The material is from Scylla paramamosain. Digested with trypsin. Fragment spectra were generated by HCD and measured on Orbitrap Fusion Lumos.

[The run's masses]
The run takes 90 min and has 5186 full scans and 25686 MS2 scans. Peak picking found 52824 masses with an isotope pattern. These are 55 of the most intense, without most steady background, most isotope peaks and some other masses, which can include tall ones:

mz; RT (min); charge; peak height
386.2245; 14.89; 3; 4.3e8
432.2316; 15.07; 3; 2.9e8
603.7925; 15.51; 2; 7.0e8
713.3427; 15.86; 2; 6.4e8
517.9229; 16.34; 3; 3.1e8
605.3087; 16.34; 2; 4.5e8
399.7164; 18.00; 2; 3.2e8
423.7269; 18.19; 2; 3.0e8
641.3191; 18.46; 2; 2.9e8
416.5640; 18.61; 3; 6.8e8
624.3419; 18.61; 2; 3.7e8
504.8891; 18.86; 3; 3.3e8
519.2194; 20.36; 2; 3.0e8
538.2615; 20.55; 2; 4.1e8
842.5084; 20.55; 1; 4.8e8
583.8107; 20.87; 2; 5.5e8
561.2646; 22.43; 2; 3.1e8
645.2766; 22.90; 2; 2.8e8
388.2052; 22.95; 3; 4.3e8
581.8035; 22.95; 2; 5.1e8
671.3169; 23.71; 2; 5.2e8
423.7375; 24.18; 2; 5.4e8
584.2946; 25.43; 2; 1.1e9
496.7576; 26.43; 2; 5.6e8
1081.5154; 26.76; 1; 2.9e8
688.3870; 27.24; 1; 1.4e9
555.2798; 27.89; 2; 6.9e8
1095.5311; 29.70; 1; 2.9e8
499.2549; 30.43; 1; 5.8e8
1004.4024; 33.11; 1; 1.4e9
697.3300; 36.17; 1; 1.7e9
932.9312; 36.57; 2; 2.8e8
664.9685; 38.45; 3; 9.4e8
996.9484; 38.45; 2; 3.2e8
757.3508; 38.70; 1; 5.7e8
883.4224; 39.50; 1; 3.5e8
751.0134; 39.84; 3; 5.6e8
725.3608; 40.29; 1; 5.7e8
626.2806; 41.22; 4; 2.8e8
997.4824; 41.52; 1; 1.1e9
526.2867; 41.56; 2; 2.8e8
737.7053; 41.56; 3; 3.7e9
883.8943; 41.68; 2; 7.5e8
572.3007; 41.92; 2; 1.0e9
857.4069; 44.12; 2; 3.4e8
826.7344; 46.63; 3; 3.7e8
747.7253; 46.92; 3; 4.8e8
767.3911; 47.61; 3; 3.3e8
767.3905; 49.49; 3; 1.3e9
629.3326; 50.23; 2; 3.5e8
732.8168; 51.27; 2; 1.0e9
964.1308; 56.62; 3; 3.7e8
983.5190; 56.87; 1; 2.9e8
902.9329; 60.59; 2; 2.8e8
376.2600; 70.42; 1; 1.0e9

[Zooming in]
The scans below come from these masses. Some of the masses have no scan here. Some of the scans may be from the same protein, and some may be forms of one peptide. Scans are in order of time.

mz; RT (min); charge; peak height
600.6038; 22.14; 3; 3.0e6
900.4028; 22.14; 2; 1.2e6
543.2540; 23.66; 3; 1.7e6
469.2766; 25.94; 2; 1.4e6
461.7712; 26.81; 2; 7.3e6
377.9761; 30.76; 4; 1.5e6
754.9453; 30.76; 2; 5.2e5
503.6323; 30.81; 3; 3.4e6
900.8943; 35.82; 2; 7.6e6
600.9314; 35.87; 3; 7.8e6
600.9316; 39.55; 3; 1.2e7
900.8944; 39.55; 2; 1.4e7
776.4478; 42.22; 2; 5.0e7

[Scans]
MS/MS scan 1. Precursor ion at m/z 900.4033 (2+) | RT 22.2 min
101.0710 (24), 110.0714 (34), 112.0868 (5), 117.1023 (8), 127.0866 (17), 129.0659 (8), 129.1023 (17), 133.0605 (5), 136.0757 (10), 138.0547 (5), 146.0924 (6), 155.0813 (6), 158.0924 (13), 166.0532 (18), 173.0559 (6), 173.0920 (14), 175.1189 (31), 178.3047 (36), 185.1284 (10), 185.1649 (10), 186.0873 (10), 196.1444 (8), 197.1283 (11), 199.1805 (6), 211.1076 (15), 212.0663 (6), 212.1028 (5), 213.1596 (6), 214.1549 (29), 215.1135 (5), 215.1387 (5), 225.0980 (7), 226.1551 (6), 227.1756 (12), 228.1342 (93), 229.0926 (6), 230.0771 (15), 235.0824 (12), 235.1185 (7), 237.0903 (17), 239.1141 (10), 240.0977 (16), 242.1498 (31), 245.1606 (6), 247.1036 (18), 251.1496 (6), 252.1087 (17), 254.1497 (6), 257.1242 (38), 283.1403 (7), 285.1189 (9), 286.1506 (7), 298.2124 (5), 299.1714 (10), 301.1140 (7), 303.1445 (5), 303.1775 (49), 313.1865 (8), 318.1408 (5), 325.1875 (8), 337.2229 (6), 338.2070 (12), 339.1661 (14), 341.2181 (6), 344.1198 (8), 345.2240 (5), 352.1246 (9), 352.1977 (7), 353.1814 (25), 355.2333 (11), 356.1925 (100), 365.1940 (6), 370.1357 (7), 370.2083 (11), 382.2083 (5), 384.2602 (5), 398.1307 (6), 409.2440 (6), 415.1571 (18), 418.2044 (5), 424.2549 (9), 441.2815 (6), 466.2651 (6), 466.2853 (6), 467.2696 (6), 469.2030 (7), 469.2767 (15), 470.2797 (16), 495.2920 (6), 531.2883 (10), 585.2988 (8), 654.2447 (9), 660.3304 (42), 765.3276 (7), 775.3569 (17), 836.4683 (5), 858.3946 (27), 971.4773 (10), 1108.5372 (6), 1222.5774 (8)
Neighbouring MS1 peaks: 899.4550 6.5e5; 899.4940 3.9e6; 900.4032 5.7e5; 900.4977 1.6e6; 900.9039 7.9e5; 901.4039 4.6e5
Labelled peaks:
175.1189,y1 +R
303.1775,y3 +AG
418.2044,y4 +D
531.2883,y5 +L
660.3304,y6 +E
775.3569,y7 +D
173.0559,b2 +DG
230.0771,b3 +G
344.1198,b4 +N
415.1571,b5 +A
765.3276,b8 +VNH
158.0924,y1-NH3
215.1135,y2-NH3
286.1506,y3-NH3
858.3946,y8-CH4SO
971.4773,y9-CH4SO
1108.5372,y10-CH4SO
1222.5774,y11-CH4SO
212.0663,b3-H2O
398.1307,b5-NH3
229.0926,GGN internal
365.1940,NHL internal
110.0714,imm H
112.0868,imm R-NH3
Peptide call: DGGNAVNHLM[+15.9949]DELDAGR (firm)
From: Tyrosinase copper-binding domain-containing protein (O3P69_004988, A0AAW0UDF1)

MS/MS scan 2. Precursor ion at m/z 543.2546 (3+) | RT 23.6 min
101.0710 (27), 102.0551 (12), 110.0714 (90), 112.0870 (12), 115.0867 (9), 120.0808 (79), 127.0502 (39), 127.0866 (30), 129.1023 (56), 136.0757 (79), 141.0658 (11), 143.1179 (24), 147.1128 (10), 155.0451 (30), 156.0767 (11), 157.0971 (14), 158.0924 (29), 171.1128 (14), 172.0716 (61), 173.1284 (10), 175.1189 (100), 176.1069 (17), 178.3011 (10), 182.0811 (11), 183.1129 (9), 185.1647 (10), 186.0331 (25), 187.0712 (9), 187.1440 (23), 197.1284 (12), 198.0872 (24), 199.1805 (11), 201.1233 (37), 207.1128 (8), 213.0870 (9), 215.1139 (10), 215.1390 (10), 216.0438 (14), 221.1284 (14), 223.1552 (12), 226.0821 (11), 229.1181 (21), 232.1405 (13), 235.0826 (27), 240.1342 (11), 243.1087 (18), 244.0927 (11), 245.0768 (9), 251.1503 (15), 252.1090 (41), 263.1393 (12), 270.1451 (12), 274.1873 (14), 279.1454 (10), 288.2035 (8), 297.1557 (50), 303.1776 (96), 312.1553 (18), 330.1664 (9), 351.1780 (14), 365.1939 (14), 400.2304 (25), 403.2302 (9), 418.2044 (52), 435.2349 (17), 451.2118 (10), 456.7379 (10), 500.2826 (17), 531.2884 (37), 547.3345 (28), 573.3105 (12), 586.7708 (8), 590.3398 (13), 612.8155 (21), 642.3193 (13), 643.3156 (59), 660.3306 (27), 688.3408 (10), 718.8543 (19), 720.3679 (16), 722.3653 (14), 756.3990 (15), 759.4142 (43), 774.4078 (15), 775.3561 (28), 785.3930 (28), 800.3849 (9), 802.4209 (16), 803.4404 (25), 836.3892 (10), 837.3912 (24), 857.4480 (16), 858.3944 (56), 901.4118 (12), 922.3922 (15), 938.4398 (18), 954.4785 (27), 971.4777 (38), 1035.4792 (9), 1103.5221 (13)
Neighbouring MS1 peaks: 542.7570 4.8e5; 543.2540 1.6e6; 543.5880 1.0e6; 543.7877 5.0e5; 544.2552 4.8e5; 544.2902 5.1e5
Relative to scan 1, this peptide measures about 172.05 Da lighter. Shared peaks include scan 1's y1, y3, y4, y5, y6 and y7. Shifted by that mass: scan 1's b4 to 172.0716 (b2 here), b5 to 243.1087 (b3 here).
Labelled peaks:
175.1189,y1 +R
232.1405,y2 +G
303.1776,y3 +A
418.2044,y4 +D
531.2884,y5 +L
660.3306,y6 +E
775.3561,y7 +D
922.3922,y8 +M[+15.9949]
1035.4792,y9 +L
586.7708,y10^2 +H
172.0716,b2 +GN
243.1087,b3 +A
158.0924,y1-NH3
642.3193,y6-H2O
858.3944,y8-CH4SO
971.4777,y9-CH4SO
155.0451,b2-NH3
226.0821,b3-NH3
215.1139,a3
244.0927,DAG internal
351.1780,VNH internal
365.1939,NHL internal
102.0551,imm E
110.0714,imm H
112.0870,imm R-NH3
Peptide call: GNAVNHLM[+15.9949]DELDAGR (firm)
From: Tyrosinase copper-binding domain-containing protein (O3P69_004988, A0AAW0UDF1)

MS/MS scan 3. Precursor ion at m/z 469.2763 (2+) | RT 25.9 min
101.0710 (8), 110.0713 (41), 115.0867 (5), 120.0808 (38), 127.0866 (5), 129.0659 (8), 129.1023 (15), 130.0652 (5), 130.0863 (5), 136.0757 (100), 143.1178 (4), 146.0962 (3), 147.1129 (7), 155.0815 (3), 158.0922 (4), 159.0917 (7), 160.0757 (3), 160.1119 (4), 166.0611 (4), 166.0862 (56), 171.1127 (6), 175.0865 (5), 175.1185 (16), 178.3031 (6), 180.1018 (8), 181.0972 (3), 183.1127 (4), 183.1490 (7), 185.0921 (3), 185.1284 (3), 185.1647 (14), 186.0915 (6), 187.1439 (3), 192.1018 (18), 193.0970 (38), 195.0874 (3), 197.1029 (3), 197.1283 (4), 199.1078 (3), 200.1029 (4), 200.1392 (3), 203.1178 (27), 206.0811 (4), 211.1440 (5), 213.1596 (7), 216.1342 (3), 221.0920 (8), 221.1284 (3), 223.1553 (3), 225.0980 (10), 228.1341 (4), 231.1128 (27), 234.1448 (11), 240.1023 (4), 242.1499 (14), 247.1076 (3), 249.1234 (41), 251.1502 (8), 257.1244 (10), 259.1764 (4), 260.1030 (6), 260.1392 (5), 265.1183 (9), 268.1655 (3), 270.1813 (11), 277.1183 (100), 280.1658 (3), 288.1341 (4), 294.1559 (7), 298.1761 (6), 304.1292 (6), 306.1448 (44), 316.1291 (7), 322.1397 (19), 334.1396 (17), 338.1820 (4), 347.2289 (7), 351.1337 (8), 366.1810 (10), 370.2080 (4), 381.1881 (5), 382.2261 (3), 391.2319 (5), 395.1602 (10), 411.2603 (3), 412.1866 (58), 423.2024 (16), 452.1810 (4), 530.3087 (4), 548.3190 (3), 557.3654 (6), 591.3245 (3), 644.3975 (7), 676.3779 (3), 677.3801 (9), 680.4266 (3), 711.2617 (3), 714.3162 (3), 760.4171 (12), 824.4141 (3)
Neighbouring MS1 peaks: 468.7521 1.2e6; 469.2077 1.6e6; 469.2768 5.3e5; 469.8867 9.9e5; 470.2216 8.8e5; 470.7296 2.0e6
Labelled peaks:
147.1129,y1 +K
234.1448,y2 +S
347.2289,y3 +L
557.3654,y5 +PI
644.3975,y6 +S
391.2319,y7^2 +H
294.1559,b2 +[+43.0058]-IH
381.1881,b3 +S
591.3245,b5 +PI
130.0863,y1-NH3
216.1342,y2-H2O
270.1813,y5-H2O^2
382.2261,y7-H2O^2
129.1023,a1
110.0713,imm H
Peptide call: [+43.0058]-IHSPILSK (tentative)
From: Tyrosinase copper-binding domain-containing protein (O3P69_004988, A0AAW0UDF1), if the peptide is right

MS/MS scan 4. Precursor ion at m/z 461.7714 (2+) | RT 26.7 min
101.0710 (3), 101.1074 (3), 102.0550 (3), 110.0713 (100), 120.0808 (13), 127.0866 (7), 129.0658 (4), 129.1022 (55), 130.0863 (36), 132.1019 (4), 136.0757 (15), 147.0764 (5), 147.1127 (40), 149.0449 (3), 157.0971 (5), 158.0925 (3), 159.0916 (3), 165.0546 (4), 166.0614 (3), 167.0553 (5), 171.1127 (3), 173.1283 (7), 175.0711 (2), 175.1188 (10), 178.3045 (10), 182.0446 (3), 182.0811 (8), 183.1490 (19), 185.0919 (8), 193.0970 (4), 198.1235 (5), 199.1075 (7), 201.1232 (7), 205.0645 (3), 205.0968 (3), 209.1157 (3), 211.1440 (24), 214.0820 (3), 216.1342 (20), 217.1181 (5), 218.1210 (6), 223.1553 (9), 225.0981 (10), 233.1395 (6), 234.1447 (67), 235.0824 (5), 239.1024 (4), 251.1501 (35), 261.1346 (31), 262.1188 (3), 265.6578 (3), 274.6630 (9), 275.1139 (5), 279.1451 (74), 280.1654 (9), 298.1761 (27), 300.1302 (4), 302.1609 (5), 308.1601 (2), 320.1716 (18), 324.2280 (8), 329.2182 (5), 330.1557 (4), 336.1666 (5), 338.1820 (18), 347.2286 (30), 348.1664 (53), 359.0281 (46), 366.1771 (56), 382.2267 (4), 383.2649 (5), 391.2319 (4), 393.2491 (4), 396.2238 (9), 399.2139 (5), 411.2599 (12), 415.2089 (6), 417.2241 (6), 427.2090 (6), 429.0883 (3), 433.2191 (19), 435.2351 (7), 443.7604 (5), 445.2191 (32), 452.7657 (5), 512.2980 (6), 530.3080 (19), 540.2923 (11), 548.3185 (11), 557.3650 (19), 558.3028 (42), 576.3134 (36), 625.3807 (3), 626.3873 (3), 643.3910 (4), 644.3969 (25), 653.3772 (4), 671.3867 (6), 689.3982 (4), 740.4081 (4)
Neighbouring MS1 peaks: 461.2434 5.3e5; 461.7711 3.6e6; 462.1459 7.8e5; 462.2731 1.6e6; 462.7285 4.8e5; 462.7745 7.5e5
Labelled peaks:
147.1127,y1 +K
234.1447,y2 +S
347.2286,y3 +L
557.3650,y5 +PI
644.3969,y6 +S
391.2319,y7^2 +H
279.1451,b2 +[+27.9949]-IH
366.1771,b3 +S
576.3134,b5 +PI
689.3982,b6 +L
129.1022,y1-H2O
130.0863,y1-NH3
216.1342,y2-H2O
217.1181,y2-NH3
329.2182,y3-H2O
626.3873,y6-H2O
382.2267,y7-H2O^2
261.1346,b2-H2O
348.1664,b3-H2O
445.2191,b4-H2O
558.3028,b5-H2O
671.3867,b6-H2O
251.1501,a2
338.1820,a3
548.3185,a5
452.7657,precursor-H2O^2
157.0971,SP-CO internal
173.1283,LS-CO internal
183.1490,PI-CO internal
185.0919,SP internal
201.1232,LS internal
211.1440,PI internal
225.0981,HS internal
280.1654,SPI-H2O internal
298.1761,SPI internal
324.2280,PIL internal
411.2599,SPIL internal
435.2351,HSPI internal
101.1074,imm K
110.0713,imm H
Peptide call: [+27.9949]-IHSPILSK (good)
From: Tyrosinase copper-binding domain-containing protein (O3P69_004988, A0AAW0UDF1)

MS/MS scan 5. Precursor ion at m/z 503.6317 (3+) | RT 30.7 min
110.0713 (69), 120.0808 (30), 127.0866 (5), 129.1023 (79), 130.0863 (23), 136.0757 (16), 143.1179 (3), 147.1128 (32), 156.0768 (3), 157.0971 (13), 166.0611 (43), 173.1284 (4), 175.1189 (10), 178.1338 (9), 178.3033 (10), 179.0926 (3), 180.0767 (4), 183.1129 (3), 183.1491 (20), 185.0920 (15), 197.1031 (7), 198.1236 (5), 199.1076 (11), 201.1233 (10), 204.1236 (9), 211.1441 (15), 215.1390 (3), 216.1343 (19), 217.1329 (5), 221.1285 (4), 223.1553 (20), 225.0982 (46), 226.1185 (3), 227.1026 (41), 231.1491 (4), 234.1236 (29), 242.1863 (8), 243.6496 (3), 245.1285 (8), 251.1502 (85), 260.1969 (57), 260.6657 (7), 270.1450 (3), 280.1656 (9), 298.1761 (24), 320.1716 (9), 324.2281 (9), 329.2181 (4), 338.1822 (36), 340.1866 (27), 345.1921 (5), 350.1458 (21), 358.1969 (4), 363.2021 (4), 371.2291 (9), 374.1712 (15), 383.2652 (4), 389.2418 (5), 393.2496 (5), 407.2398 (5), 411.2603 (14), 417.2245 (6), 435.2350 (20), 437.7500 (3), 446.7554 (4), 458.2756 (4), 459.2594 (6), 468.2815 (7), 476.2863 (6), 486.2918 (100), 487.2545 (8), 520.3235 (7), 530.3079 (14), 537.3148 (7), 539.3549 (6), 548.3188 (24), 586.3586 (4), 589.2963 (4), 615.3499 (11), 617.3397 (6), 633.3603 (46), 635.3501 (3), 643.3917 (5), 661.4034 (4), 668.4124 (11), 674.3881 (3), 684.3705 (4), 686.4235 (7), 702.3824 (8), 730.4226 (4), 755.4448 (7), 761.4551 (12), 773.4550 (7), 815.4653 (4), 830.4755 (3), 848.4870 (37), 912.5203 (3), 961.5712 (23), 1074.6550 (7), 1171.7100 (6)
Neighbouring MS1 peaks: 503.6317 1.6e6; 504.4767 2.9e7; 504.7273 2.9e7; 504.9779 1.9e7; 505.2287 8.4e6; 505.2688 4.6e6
Labelled peaks:
147.1128,y1 +K
260.1969,y2 +L
389.2418,y3 +E
486.2918,y4 +P
243.6496,y4^2
633.3603,y5 +F
761.4551,y6 +K
848.4870,y7 +S
961.5712,y8 +L
1074.6550,y9 +I
1171.7100,y10 +P
586.3586,y10^2
251.1502,b2 +IH
338.1822,b3 +S
435.2350,b4 +P
548.3188,b5 +I
661.4034,b6 +L
129.1023,y1-H2O
130.0863,y1-NH3
242.1863,y2-H2O
371.2291,y3-H2O
468.2815,y4-H2O
615.3499,y5-H2O
830.4755,y7-H2O
320.1716,b3-H2O
417.2245,b4-H2O
530.3079,b5-H2O
643.3917,b6-H2O
730.4226,b7-H2O
223.1553,a2
407.2398,a4
520.3235,a5
157.0971,SP-CO internal
173.1284,LS-CO internal
183.1129,LS-H2O internal
183.1491,PI-CO internal
185.0920,SP internal
197.1031,HS-CO internal
198.1236,SK-H2O internal
199.1076,PE-CO internal
201.1233,LS internal
211.1441,PI internal
216.1343,SK internal
217.1329,FP-CO internal
225.0982,HS internal
227.1026,PE internal
245.1285,FP internal
280.1656,SPI-H2O internal
298.1761,SPI internal
324.2281,PIL internal
329.2181,LSK internal
340.1866,PEL internal
345.1921,SKF-H2O internal
363.2021,SKF internal
374.1712,FPE internal
411.2603,SPIL internal
476.2863,LSKF internal
487.2545,FPEL internal
539.3549,PILSK internal
686.4235,PILSKF internal
110.0713,imm H
120.0808,imm F
Peptide call: IHSPILSKFPELK (firm)
From: Tyrosinase copper-binding domain-containing protein (O3P69_004988, A0AAW0UDF1)

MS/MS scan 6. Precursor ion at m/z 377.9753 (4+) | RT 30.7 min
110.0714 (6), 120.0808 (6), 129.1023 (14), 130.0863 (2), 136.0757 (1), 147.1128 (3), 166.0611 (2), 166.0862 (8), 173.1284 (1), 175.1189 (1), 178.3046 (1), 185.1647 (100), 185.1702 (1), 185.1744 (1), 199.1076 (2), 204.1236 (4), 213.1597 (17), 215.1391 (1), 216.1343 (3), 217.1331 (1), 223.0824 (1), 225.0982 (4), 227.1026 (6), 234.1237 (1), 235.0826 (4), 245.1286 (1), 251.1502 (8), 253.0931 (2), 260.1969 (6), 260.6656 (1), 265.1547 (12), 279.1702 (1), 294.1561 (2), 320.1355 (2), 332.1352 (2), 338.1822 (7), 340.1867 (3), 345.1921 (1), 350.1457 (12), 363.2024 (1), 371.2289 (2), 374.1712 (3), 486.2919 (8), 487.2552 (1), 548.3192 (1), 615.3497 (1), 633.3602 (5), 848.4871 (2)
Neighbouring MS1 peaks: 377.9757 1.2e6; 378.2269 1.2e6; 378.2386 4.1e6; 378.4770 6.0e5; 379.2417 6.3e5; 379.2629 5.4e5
The same neutral mass as scan 5, in a different charge state and at about the same time. Recurring here: that scan's b2, b3, b5, y1, y2, y4, y5 and y7.
Labelled peaks:
147.1128,y1 +K
260.1969,y2 +L
486.2919,y4 +PE
633.3602,y5 +F
848.4871,y7 +SK
251.1502,b2 +IH
338.1822,b3 +S
548.3192,b5 +PI
129.1023,y1-H2O
130.0863,y1-NH3
371.2289,y3-H2O
615.3497,y5-H2O
340.1867,PEL internal
345.1921,SKF-H2O internal
363.2024,SKF internal
374.1712,FPE internal
487.2552,FPEL internal
110.0714,imm H
120.0808,imm F
Peptide call: IHSPILSKFPELK (firm)
From: Tyrosinase copper-binding domain-containing protein (O3P69_004988, A0AAW0UDF1)

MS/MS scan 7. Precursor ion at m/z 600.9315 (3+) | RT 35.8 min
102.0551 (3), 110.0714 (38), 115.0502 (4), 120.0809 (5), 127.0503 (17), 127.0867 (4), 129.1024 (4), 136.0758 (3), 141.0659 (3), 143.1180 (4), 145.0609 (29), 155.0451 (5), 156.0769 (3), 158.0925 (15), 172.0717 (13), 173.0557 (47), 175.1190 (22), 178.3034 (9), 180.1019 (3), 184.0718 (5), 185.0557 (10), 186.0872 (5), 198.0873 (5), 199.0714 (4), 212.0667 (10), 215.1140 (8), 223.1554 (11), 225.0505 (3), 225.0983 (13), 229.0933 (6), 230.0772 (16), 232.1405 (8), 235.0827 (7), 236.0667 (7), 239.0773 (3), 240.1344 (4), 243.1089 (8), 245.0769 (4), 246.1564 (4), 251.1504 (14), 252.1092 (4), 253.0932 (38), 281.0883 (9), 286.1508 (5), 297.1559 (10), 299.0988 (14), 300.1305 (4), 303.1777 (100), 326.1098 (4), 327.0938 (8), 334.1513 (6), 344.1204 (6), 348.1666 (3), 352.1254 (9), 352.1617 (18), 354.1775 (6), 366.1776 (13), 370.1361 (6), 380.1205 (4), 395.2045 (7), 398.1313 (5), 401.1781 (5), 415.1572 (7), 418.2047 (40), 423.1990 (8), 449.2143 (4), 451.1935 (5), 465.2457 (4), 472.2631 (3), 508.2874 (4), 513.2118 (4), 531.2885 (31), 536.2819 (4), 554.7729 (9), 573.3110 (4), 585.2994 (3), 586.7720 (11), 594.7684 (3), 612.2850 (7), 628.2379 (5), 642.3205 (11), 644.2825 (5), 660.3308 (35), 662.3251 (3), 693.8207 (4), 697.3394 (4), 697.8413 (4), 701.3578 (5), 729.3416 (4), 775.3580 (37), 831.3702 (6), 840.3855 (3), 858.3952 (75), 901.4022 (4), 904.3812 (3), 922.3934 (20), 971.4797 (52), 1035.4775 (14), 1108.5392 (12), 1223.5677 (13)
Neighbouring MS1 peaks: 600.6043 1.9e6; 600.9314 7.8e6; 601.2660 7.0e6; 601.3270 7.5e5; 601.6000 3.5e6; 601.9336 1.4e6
Relative to scan 1, this peptide measures about 0.98 Da heavier. Recurring here: that scan's b4, b5, y1, y3, y4, y5, y6 and y7.
Labelled peaks:
175.1190,y1 +R
232.1405,y2 +G
303.1777,y3 +A
418.2047,y4 +D
531.2885,y5 +L
660.3308,y6 +E
775.3580,y7 +D
922.3934,y8 +M[+15.9949]
1035.4775,y9 +L
586.7720,y10^2 +H
644.2825,y11^2 +N[+0.9840]
693.8207,y12^2 +V
729.3416,y13^2 +A
173.0557,b2 +DG
230.0772,b3 +G
344.1204,b4 +N
415.1572,b5 +A
158.0925,y1-NH3
215.1140,y2-NH3
286.1508,y3-NH3
401.1781,y4-NH3
642.3205,y6-H2O
858.3952,y8-CH4SO
904.3812,y8-H2O
971.4797,y9-CH4SO
1108.5392,y10-CH4SO
554.7729,y10-CH4SO^2
1223.5677,y11-CH4SO
612.2850,y11-CH4SO^2
697.3394,y13-CH4SO^2
155.0451,b2-H2O
212.0667,b3-H2O
326.1098,b4-H2O
327.0938,b4-NH3
398.1313,b5-NH3
145.0609,a2
115.0502,GG internal
172.0717,GN internal
186.0872,NA internal
223.1554,HL-CO internal
225.0983,N[+0.9840]H-CO internal
229.0933,GGN internal
243.1089,GNA internal
245.0769,DE internal
251.1504,HL internal
253.0932,N[+0.9840]H internal
300.1305,GGNA internal
352.1617,VN[+0.9840]H internal
366.1776,N[+0.9840]HL internal
423.1990,AVN[+0.9840]H internal
465.2457,VN[+0.9840]HL internal
513.2118,N[+0.9840]HLM[+15.9949] internal
102.0551,imm E
110.0714,imm H
697.8413,y13-CH4SO^2 isotope
Peptide call: DGGNAVN[+0.9840]HLM[+15.9949]DELDAGR (firm)
From: Tyrosinase copper-binding domain-containing protein (O3P69_004988, A0AAW0UDF1)

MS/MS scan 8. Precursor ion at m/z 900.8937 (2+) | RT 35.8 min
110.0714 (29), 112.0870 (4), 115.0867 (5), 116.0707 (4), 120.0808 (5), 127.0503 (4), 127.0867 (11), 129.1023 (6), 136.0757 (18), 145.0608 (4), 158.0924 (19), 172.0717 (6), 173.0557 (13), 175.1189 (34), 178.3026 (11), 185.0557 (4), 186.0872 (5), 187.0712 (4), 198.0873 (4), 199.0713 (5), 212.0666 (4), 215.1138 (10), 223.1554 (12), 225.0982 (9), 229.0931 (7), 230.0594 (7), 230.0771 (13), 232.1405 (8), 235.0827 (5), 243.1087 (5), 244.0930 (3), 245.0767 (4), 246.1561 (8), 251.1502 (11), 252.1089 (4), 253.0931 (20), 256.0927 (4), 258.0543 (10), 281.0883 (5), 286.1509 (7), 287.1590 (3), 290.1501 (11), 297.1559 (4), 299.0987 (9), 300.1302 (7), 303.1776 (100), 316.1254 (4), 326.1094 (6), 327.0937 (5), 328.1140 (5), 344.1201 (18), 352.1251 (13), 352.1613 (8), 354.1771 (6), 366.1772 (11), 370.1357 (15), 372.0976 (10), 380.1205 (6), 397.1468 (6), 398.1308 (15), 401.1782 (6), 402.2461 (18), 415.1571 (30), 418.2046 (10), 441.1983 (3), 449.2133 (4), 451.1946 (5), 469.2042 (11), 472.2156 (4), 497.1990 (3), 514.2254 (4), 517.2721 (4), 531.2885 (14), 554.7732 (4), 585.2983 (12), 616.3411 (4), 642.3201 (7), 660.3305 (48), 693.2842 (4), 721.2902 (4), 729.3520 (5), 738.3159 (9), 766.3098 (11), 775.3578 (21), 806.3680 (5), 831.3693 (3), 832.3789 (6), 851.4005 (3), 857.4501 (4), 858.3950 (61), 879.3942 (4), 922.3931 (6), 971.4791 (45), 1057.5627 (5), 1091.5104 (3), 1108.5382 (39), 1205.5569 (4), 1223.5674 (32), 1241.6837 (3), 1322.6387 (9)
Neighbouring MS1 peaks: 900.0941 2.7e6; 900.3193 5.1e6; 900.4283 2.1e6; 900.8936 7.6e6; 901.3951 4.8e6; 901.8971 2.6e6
Same neutral mass as scan 7, in a different charge state and at about the same time. Recurring here: scan 7's y1, y2, y3, y4, y5, y6, y7 and y8.
Labelled peaks:
175.1189,y1 +R
232.1405,y2 +G
303.1776,y3 +A
418.2046,y4 +D
531.2885,y5 +L
660.3305,y6 +E
775.3578,y7 +D
922.3931,y8 +M[+15.9949]
173.0557,b2 +DG
230.0771,b3 +G
344.1201,b4 +N
415.1571,b5 +A
514.2254,b6 +V
766.3098,b8 +N[+0.9840]H
879.3942,b9 +L
158.0924,y1-NH3
215.1138,y2-NH3
286.1509,y3-NH3
401.1782,y4-NH3
642.3201,y6-H2O
858.3950,y8-CH4SO
971.4791,y9-CH4SO
1108.5382,y10-CH4SO
1223.5674,y11-CH4SO
1322.6387,y12-CH4SO
212.0666,b3-H2O
326.1094,b4-H2O
327.0937,b4-NH3
397.1468,b5-H2O
398.1308,b5-NH3
497.1990,b6-NH3
145.0608,a2
316.1254,a4
738.3159,a8
851.4005,a9
172.0717,GN internal
186.0872,NA internal
187.0712,DA internal
223.1554,HL-CO internal
225.0982,N[+0.9840]H-CO internal
229.0931,GGN internal
243.1087,GNA internal
244.0930,DAG internal
245.0767,DE internal
251.1502,HL internal
253.0931,N[+0.9840]H internal
300.1302,GGNA internal
352.1613,VN[+0.9840]H internal
366.1772,N[+0.9840]HL internal
110.0714,imm H
112.0870,imm R-NH3
Peptide call: DGGNAVN[+0.9840]HLM[+15.9949]DELDAGR (firm)
From: Tyrosinase copper-binding domain-containing protein (O3P69_004988, A0AAW0UDF1)

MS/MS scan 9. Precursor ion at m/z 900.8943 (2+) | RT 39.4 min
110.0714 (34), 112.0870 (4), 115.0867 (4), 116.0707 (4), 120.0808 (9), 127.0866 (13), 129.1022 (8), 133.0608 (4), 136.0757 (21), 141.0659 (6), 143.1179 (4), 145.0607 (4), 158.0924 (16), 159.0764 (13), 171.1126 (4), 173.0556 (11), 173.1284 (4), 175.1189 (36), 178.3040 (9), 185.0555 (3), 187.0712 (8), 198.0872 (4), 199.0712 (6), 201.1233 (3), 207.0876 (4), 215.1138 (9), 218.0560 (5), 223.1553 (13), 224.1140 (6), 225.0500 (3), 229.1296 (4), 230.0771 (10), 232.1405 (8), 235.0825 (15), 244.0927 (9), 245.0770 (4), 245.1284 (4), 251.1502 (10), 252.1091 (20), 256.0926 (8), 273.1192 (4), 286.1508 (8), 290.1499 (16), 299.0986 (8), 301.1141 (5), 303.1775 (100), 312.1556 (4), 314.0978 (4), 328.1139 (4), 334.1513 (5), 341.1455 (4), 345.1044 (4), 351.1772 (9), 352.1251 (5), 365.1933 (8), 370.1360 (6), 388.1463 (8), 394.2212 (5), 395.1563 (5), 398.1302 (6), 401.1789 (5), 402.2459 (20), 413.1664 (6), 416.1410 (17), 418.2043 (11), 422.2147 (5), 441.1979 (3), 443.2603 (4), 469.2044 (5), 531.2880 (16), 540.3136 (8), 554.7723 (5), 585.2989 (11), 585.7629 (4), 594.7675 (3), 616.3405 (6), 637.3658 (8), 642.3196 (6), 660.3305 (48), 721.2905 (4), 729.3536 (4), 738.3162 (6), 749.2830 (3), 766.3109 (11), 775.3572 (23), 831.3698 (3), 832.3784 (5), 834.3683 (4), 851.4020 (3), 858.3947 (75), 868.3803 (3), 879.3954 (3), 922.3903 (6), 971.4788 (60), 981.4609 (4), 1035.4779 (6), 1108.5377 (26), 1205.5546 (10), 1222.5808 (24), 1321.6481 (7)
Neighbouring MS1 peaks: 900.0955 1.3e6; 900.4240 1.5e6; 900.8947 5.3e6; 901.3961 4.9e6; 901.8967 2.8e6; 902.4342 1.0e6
The same precursor as scan 8, but 4 min later. A modification may sit on another residue here, which would move the fragments between the two sites. The peaks in common include scan 8's y1, y2, y3, y4, y5, y6, y7 and y8.
Labelled peaks:
175.1189,y1 +R
232.1405,y2 +G
303.1775,y3 +A
418.2043,y4 +D
531.2880,y5 +L
660.3305,y6 +E
775.3572,y7 +D
922.3903,y8 +M[+15.9949]
1035.4779,y9 +L
173.0556,b2 +DG
230.0771,b3 +G
345.1044,b4 +N[+0.9840]
416.1410,b5 +A
766.3109,b8 +VNH
879.3954,b9 +L
158.0924,y1-NH3
215.1138,y2-NH3
286.1508,y3-NH3
401.1789,y4-NH3
642.3196,y6-H2O
858.3947,y8-CH4SO
971.4788,y9-CH4SO
1108.5377,y10-CH4SO
1222.5808,y11-CH4SO
1321.6481,y12-CH4SO
834.3683,y16-H2O^2
398.1302,b5-H2O
749.2830,b8-NH3
145.0607,a2
388.1463,a5
738.3162,a8
851.4020,a9
244.0927,GN[+0.9840]A internal
301.1141,GGN[+0.9840]A internal
351.1772,VNH internal
365.1933,NHL internal
422.2147,AVNH internal
110.0714,imm H
112.0870,imm R-NH3
Peptide call: DGGN[+0.9840]AVNHLM[+15.9949]DELDAGR (firm)
From: Tyrosinase copper-binding domain-containing protein (O3P69_004988, A0AAW0UDF1)

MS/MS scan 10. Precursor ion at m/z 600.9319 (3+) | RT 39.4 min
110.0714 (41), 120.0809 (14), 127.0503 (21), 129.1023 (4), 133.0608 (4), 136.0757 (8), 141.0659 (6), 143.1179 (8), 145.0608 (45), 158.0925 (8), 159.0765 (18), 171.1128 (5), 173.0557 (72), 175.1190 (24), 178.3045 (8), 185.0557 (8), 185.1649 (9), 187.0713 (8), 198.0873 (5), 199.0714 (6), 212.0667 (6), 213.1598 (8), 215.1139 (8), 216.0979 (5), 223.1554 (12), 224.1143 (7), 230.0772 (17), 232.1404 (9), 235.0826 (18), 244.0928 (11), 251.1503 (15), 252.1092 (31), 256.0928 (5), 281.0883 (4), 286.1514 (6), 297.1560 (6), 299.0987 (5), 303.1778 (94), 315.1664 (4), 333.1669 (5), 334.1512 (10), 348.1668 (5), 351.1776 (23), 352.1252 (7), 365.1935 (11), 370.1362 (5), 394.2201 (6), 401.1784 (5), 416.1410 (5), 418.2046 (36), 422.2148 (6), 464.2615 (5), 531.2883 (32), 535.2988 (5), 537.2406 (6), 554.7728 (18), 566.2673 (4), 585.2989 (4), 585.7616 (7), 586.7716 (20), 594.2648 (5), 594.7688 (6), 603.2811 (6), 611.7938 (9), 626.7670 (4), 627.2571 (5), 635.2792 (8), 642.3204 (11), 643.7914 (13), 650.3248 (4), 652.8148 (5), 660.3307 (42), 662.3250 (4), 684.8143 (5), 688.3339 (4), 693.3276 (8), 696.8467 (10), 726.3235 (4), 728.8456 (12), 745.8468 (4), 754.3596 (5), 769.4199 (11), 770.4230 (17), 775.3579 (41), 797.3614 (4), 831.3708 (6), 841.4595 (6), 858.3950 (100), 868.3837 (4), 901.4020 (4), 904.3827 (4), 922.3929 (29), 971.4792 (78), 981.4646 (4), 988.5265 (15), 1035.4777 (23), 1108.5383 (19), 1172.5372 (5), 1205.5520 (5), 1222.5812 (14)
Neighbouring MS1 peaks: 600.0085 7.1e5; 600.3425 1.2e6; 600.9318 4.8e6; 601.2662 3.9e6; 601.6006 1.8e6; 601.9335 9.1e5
Same neutral mass as scan 9, at another charge and at about the same time. The peaks in common include scan 9's y2, y3, y4, y5, y6, y7, y8 and y9.
Labelled peaks:
175.1190,y1 +R
232.1404,y2 +G
303.1778,y3 +A
418.2046,y4 +D
531.2883,y5 +L
660.3307,y6 +E
775.3579,y7 +D
922.3929,y8 +M[+15.9949]
1035.4777,y9 +L
1172.5372,y10 +H
586.7716,y10^2
643.7914,y11^2 +N
693.3276,y12^2 +V
728.8456,y13^2 +A
173.0557,b2 +DG
230.0772,b3 +G
416.1410,b5 +N[+0.9840]A
158.0925,y1-NH3
215.1139,y2-NH3
286.1514,y3-NH3
401.1784,y4-NH3
642.3204,y6-H2O
858.3950,y8-CH4SO
904.3827,y8-H2O
971.4792,y9-CH4SO
1108.5383,y10-CH4SO
554.7728,y10-CH4SO^2
1222.5812,y11-CH4SO
611.7938,y11-CH4SO^2
635.2792,y11-NH3^2
684.8143,y12-NH3^2
696.8467,y13-CH4SO^2
212.0667,b3-H2O
145.0608,a2
143.1179,AV-CO internal
159.0765,N[+0.9840]A-CO internal
171.1128,AV internal
187.0713,N[+0.9840]A internal
223.1554,HL-CO internal
224.1143,NH-CO internal
244.0928,GN[+0.9840]A internal
251.1503,HL internal
252.1092,NH internal
351.1776,VNH internal
365.1935,NHL internal
422.2148,AVNH internal
464.2615,VNHL internal
110.0714,imm H
Peptide call: DGGN[+0.9840]AVNHLM[+15.9949]DELDAGR (firm)
From: Tyrosinase copper-binding domain-containing protein (O3P69_004988, A0AAW0UDF1)

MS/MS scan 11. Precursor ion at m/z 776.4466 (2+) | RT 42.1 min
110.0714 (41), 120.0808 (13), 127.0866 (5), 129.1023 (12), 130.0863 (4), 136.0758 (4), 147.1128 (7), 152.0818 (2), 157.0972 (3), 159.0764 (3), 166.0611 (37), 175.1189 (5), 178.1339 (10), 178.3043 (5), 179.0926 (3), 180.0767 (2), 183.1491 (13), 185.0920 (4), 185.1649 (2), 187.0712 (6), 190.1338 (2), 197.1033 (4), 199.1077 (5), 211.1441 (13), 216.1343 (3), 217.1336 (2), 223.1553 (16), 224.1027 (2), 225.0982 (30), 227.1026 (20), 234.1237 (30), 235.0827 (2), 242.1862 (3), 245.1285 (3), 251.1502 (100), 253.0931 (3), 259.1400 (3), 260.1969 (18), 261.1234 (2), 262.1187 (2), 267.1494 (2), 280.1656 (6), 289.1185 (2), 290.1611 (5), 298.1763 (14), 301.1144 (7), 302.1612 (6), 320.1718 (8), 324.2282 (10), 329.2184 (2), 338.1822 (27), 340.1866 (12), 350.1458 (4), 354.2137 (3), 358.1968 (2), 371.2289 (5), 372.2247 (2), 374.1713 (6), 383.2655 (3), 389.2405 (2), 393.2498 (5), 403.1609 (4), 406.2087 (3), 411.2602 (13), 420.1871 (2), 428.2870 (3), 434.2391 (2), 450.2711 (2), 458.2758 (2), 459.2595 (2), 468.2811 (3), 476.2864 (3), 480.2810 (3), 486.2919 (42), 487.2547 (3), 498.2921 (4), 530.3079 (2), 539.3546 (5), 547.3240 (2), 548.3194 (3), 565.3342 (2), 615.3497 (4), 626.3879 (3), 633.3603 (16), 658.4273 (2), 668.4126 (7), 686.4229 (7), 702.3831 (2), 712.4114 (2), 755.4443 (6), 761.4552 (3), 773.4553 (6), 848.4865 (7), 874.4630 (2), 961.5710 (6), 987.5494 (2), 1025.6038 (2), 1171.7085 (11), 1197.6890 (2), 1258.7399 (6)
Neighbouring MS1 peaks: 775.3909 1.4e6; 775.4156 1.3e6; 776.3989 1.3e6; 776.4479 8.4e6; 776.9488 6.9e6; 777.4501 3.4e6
Labelled peaks: -
Peptide call: unassigned

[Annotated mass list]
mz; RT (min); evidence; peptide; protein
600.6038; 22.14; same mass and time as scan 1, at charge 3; DGGNAVNHLM[+15.9949]DELDAGR; Tyrosinase copper-binding domain-containing protein (A0AAW0UDF1)
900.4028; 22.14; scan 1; DGGNAVNHLM[+15.9949]DELDAGR; Tyrosinase copper-binding domain-containing protein (A0AAW0UDF1)
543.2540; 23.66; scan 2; GNAVNHLM[+15.9949]DELDAGR; Tyrosinase copper-binding domain-containing protein (A0AAW0UDF1)
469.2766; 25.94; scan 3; [+43.0058]-IHSPILSK (only a guess); Tyrosinase copper-binding domain-containing protein (A0AAW0UDF1), if the peptide is right
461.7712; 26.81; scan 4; [+27.9949]-IHSPILSK; Tyrosinase copper-binding domain-containing protein (A0AAW0UDF1)
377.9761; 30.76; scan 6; IHSPILSKFPELK; Tyrosinase copper-binding domain-containing protein (A0AAW0UDF1)
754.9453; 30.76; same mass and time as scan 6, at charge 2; IHSPILSKFPELK; Tyrosinase copper-binding domain-containing protein (A0AAW0UDF1)
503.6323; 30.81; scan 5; IHSPILSKFPELK; Tyrosinase copper-binding domain-containing protein (A0AAW0UDF1)
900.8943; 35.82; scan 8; DGGNAVN[+0.9840]HLM[+15.9949]DELDAGR; Tyrosinase copper-binding domain-containing protein (A0AAW0UDF1)
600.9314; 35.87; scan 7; DGGNAVN[+0.9840]HLM[+15.9949]DELDAGR; Tyrosinase copper-binding domain-containing protein (A0AAW0UDF1)
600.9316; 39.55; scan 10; DGGN[+0.9840]AVNHLM[+15.9949]DELDAGR; Tyrosinase copper-binding domain-containing protein (A0AAW0UDF1)
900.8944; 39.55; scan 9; DGGN[+0.9840]AVNHLM[+15.9949]DELDAGR; Tyrosinase copper-binding domain-containing protein (A0AAW0UDF1)
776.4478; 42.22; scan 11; unknown; -

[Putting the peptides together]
- Scans 1, 2, 4, 5, 6, 7, 8, 9 and 10: 4 peptides of Tyrosinase copper-binding domain-containing protein (O3P69_004988, A0AAW0UDF1). These scans cover residues 35-47 and 64-80 of its 834 residues. Scan 3 may belong here too.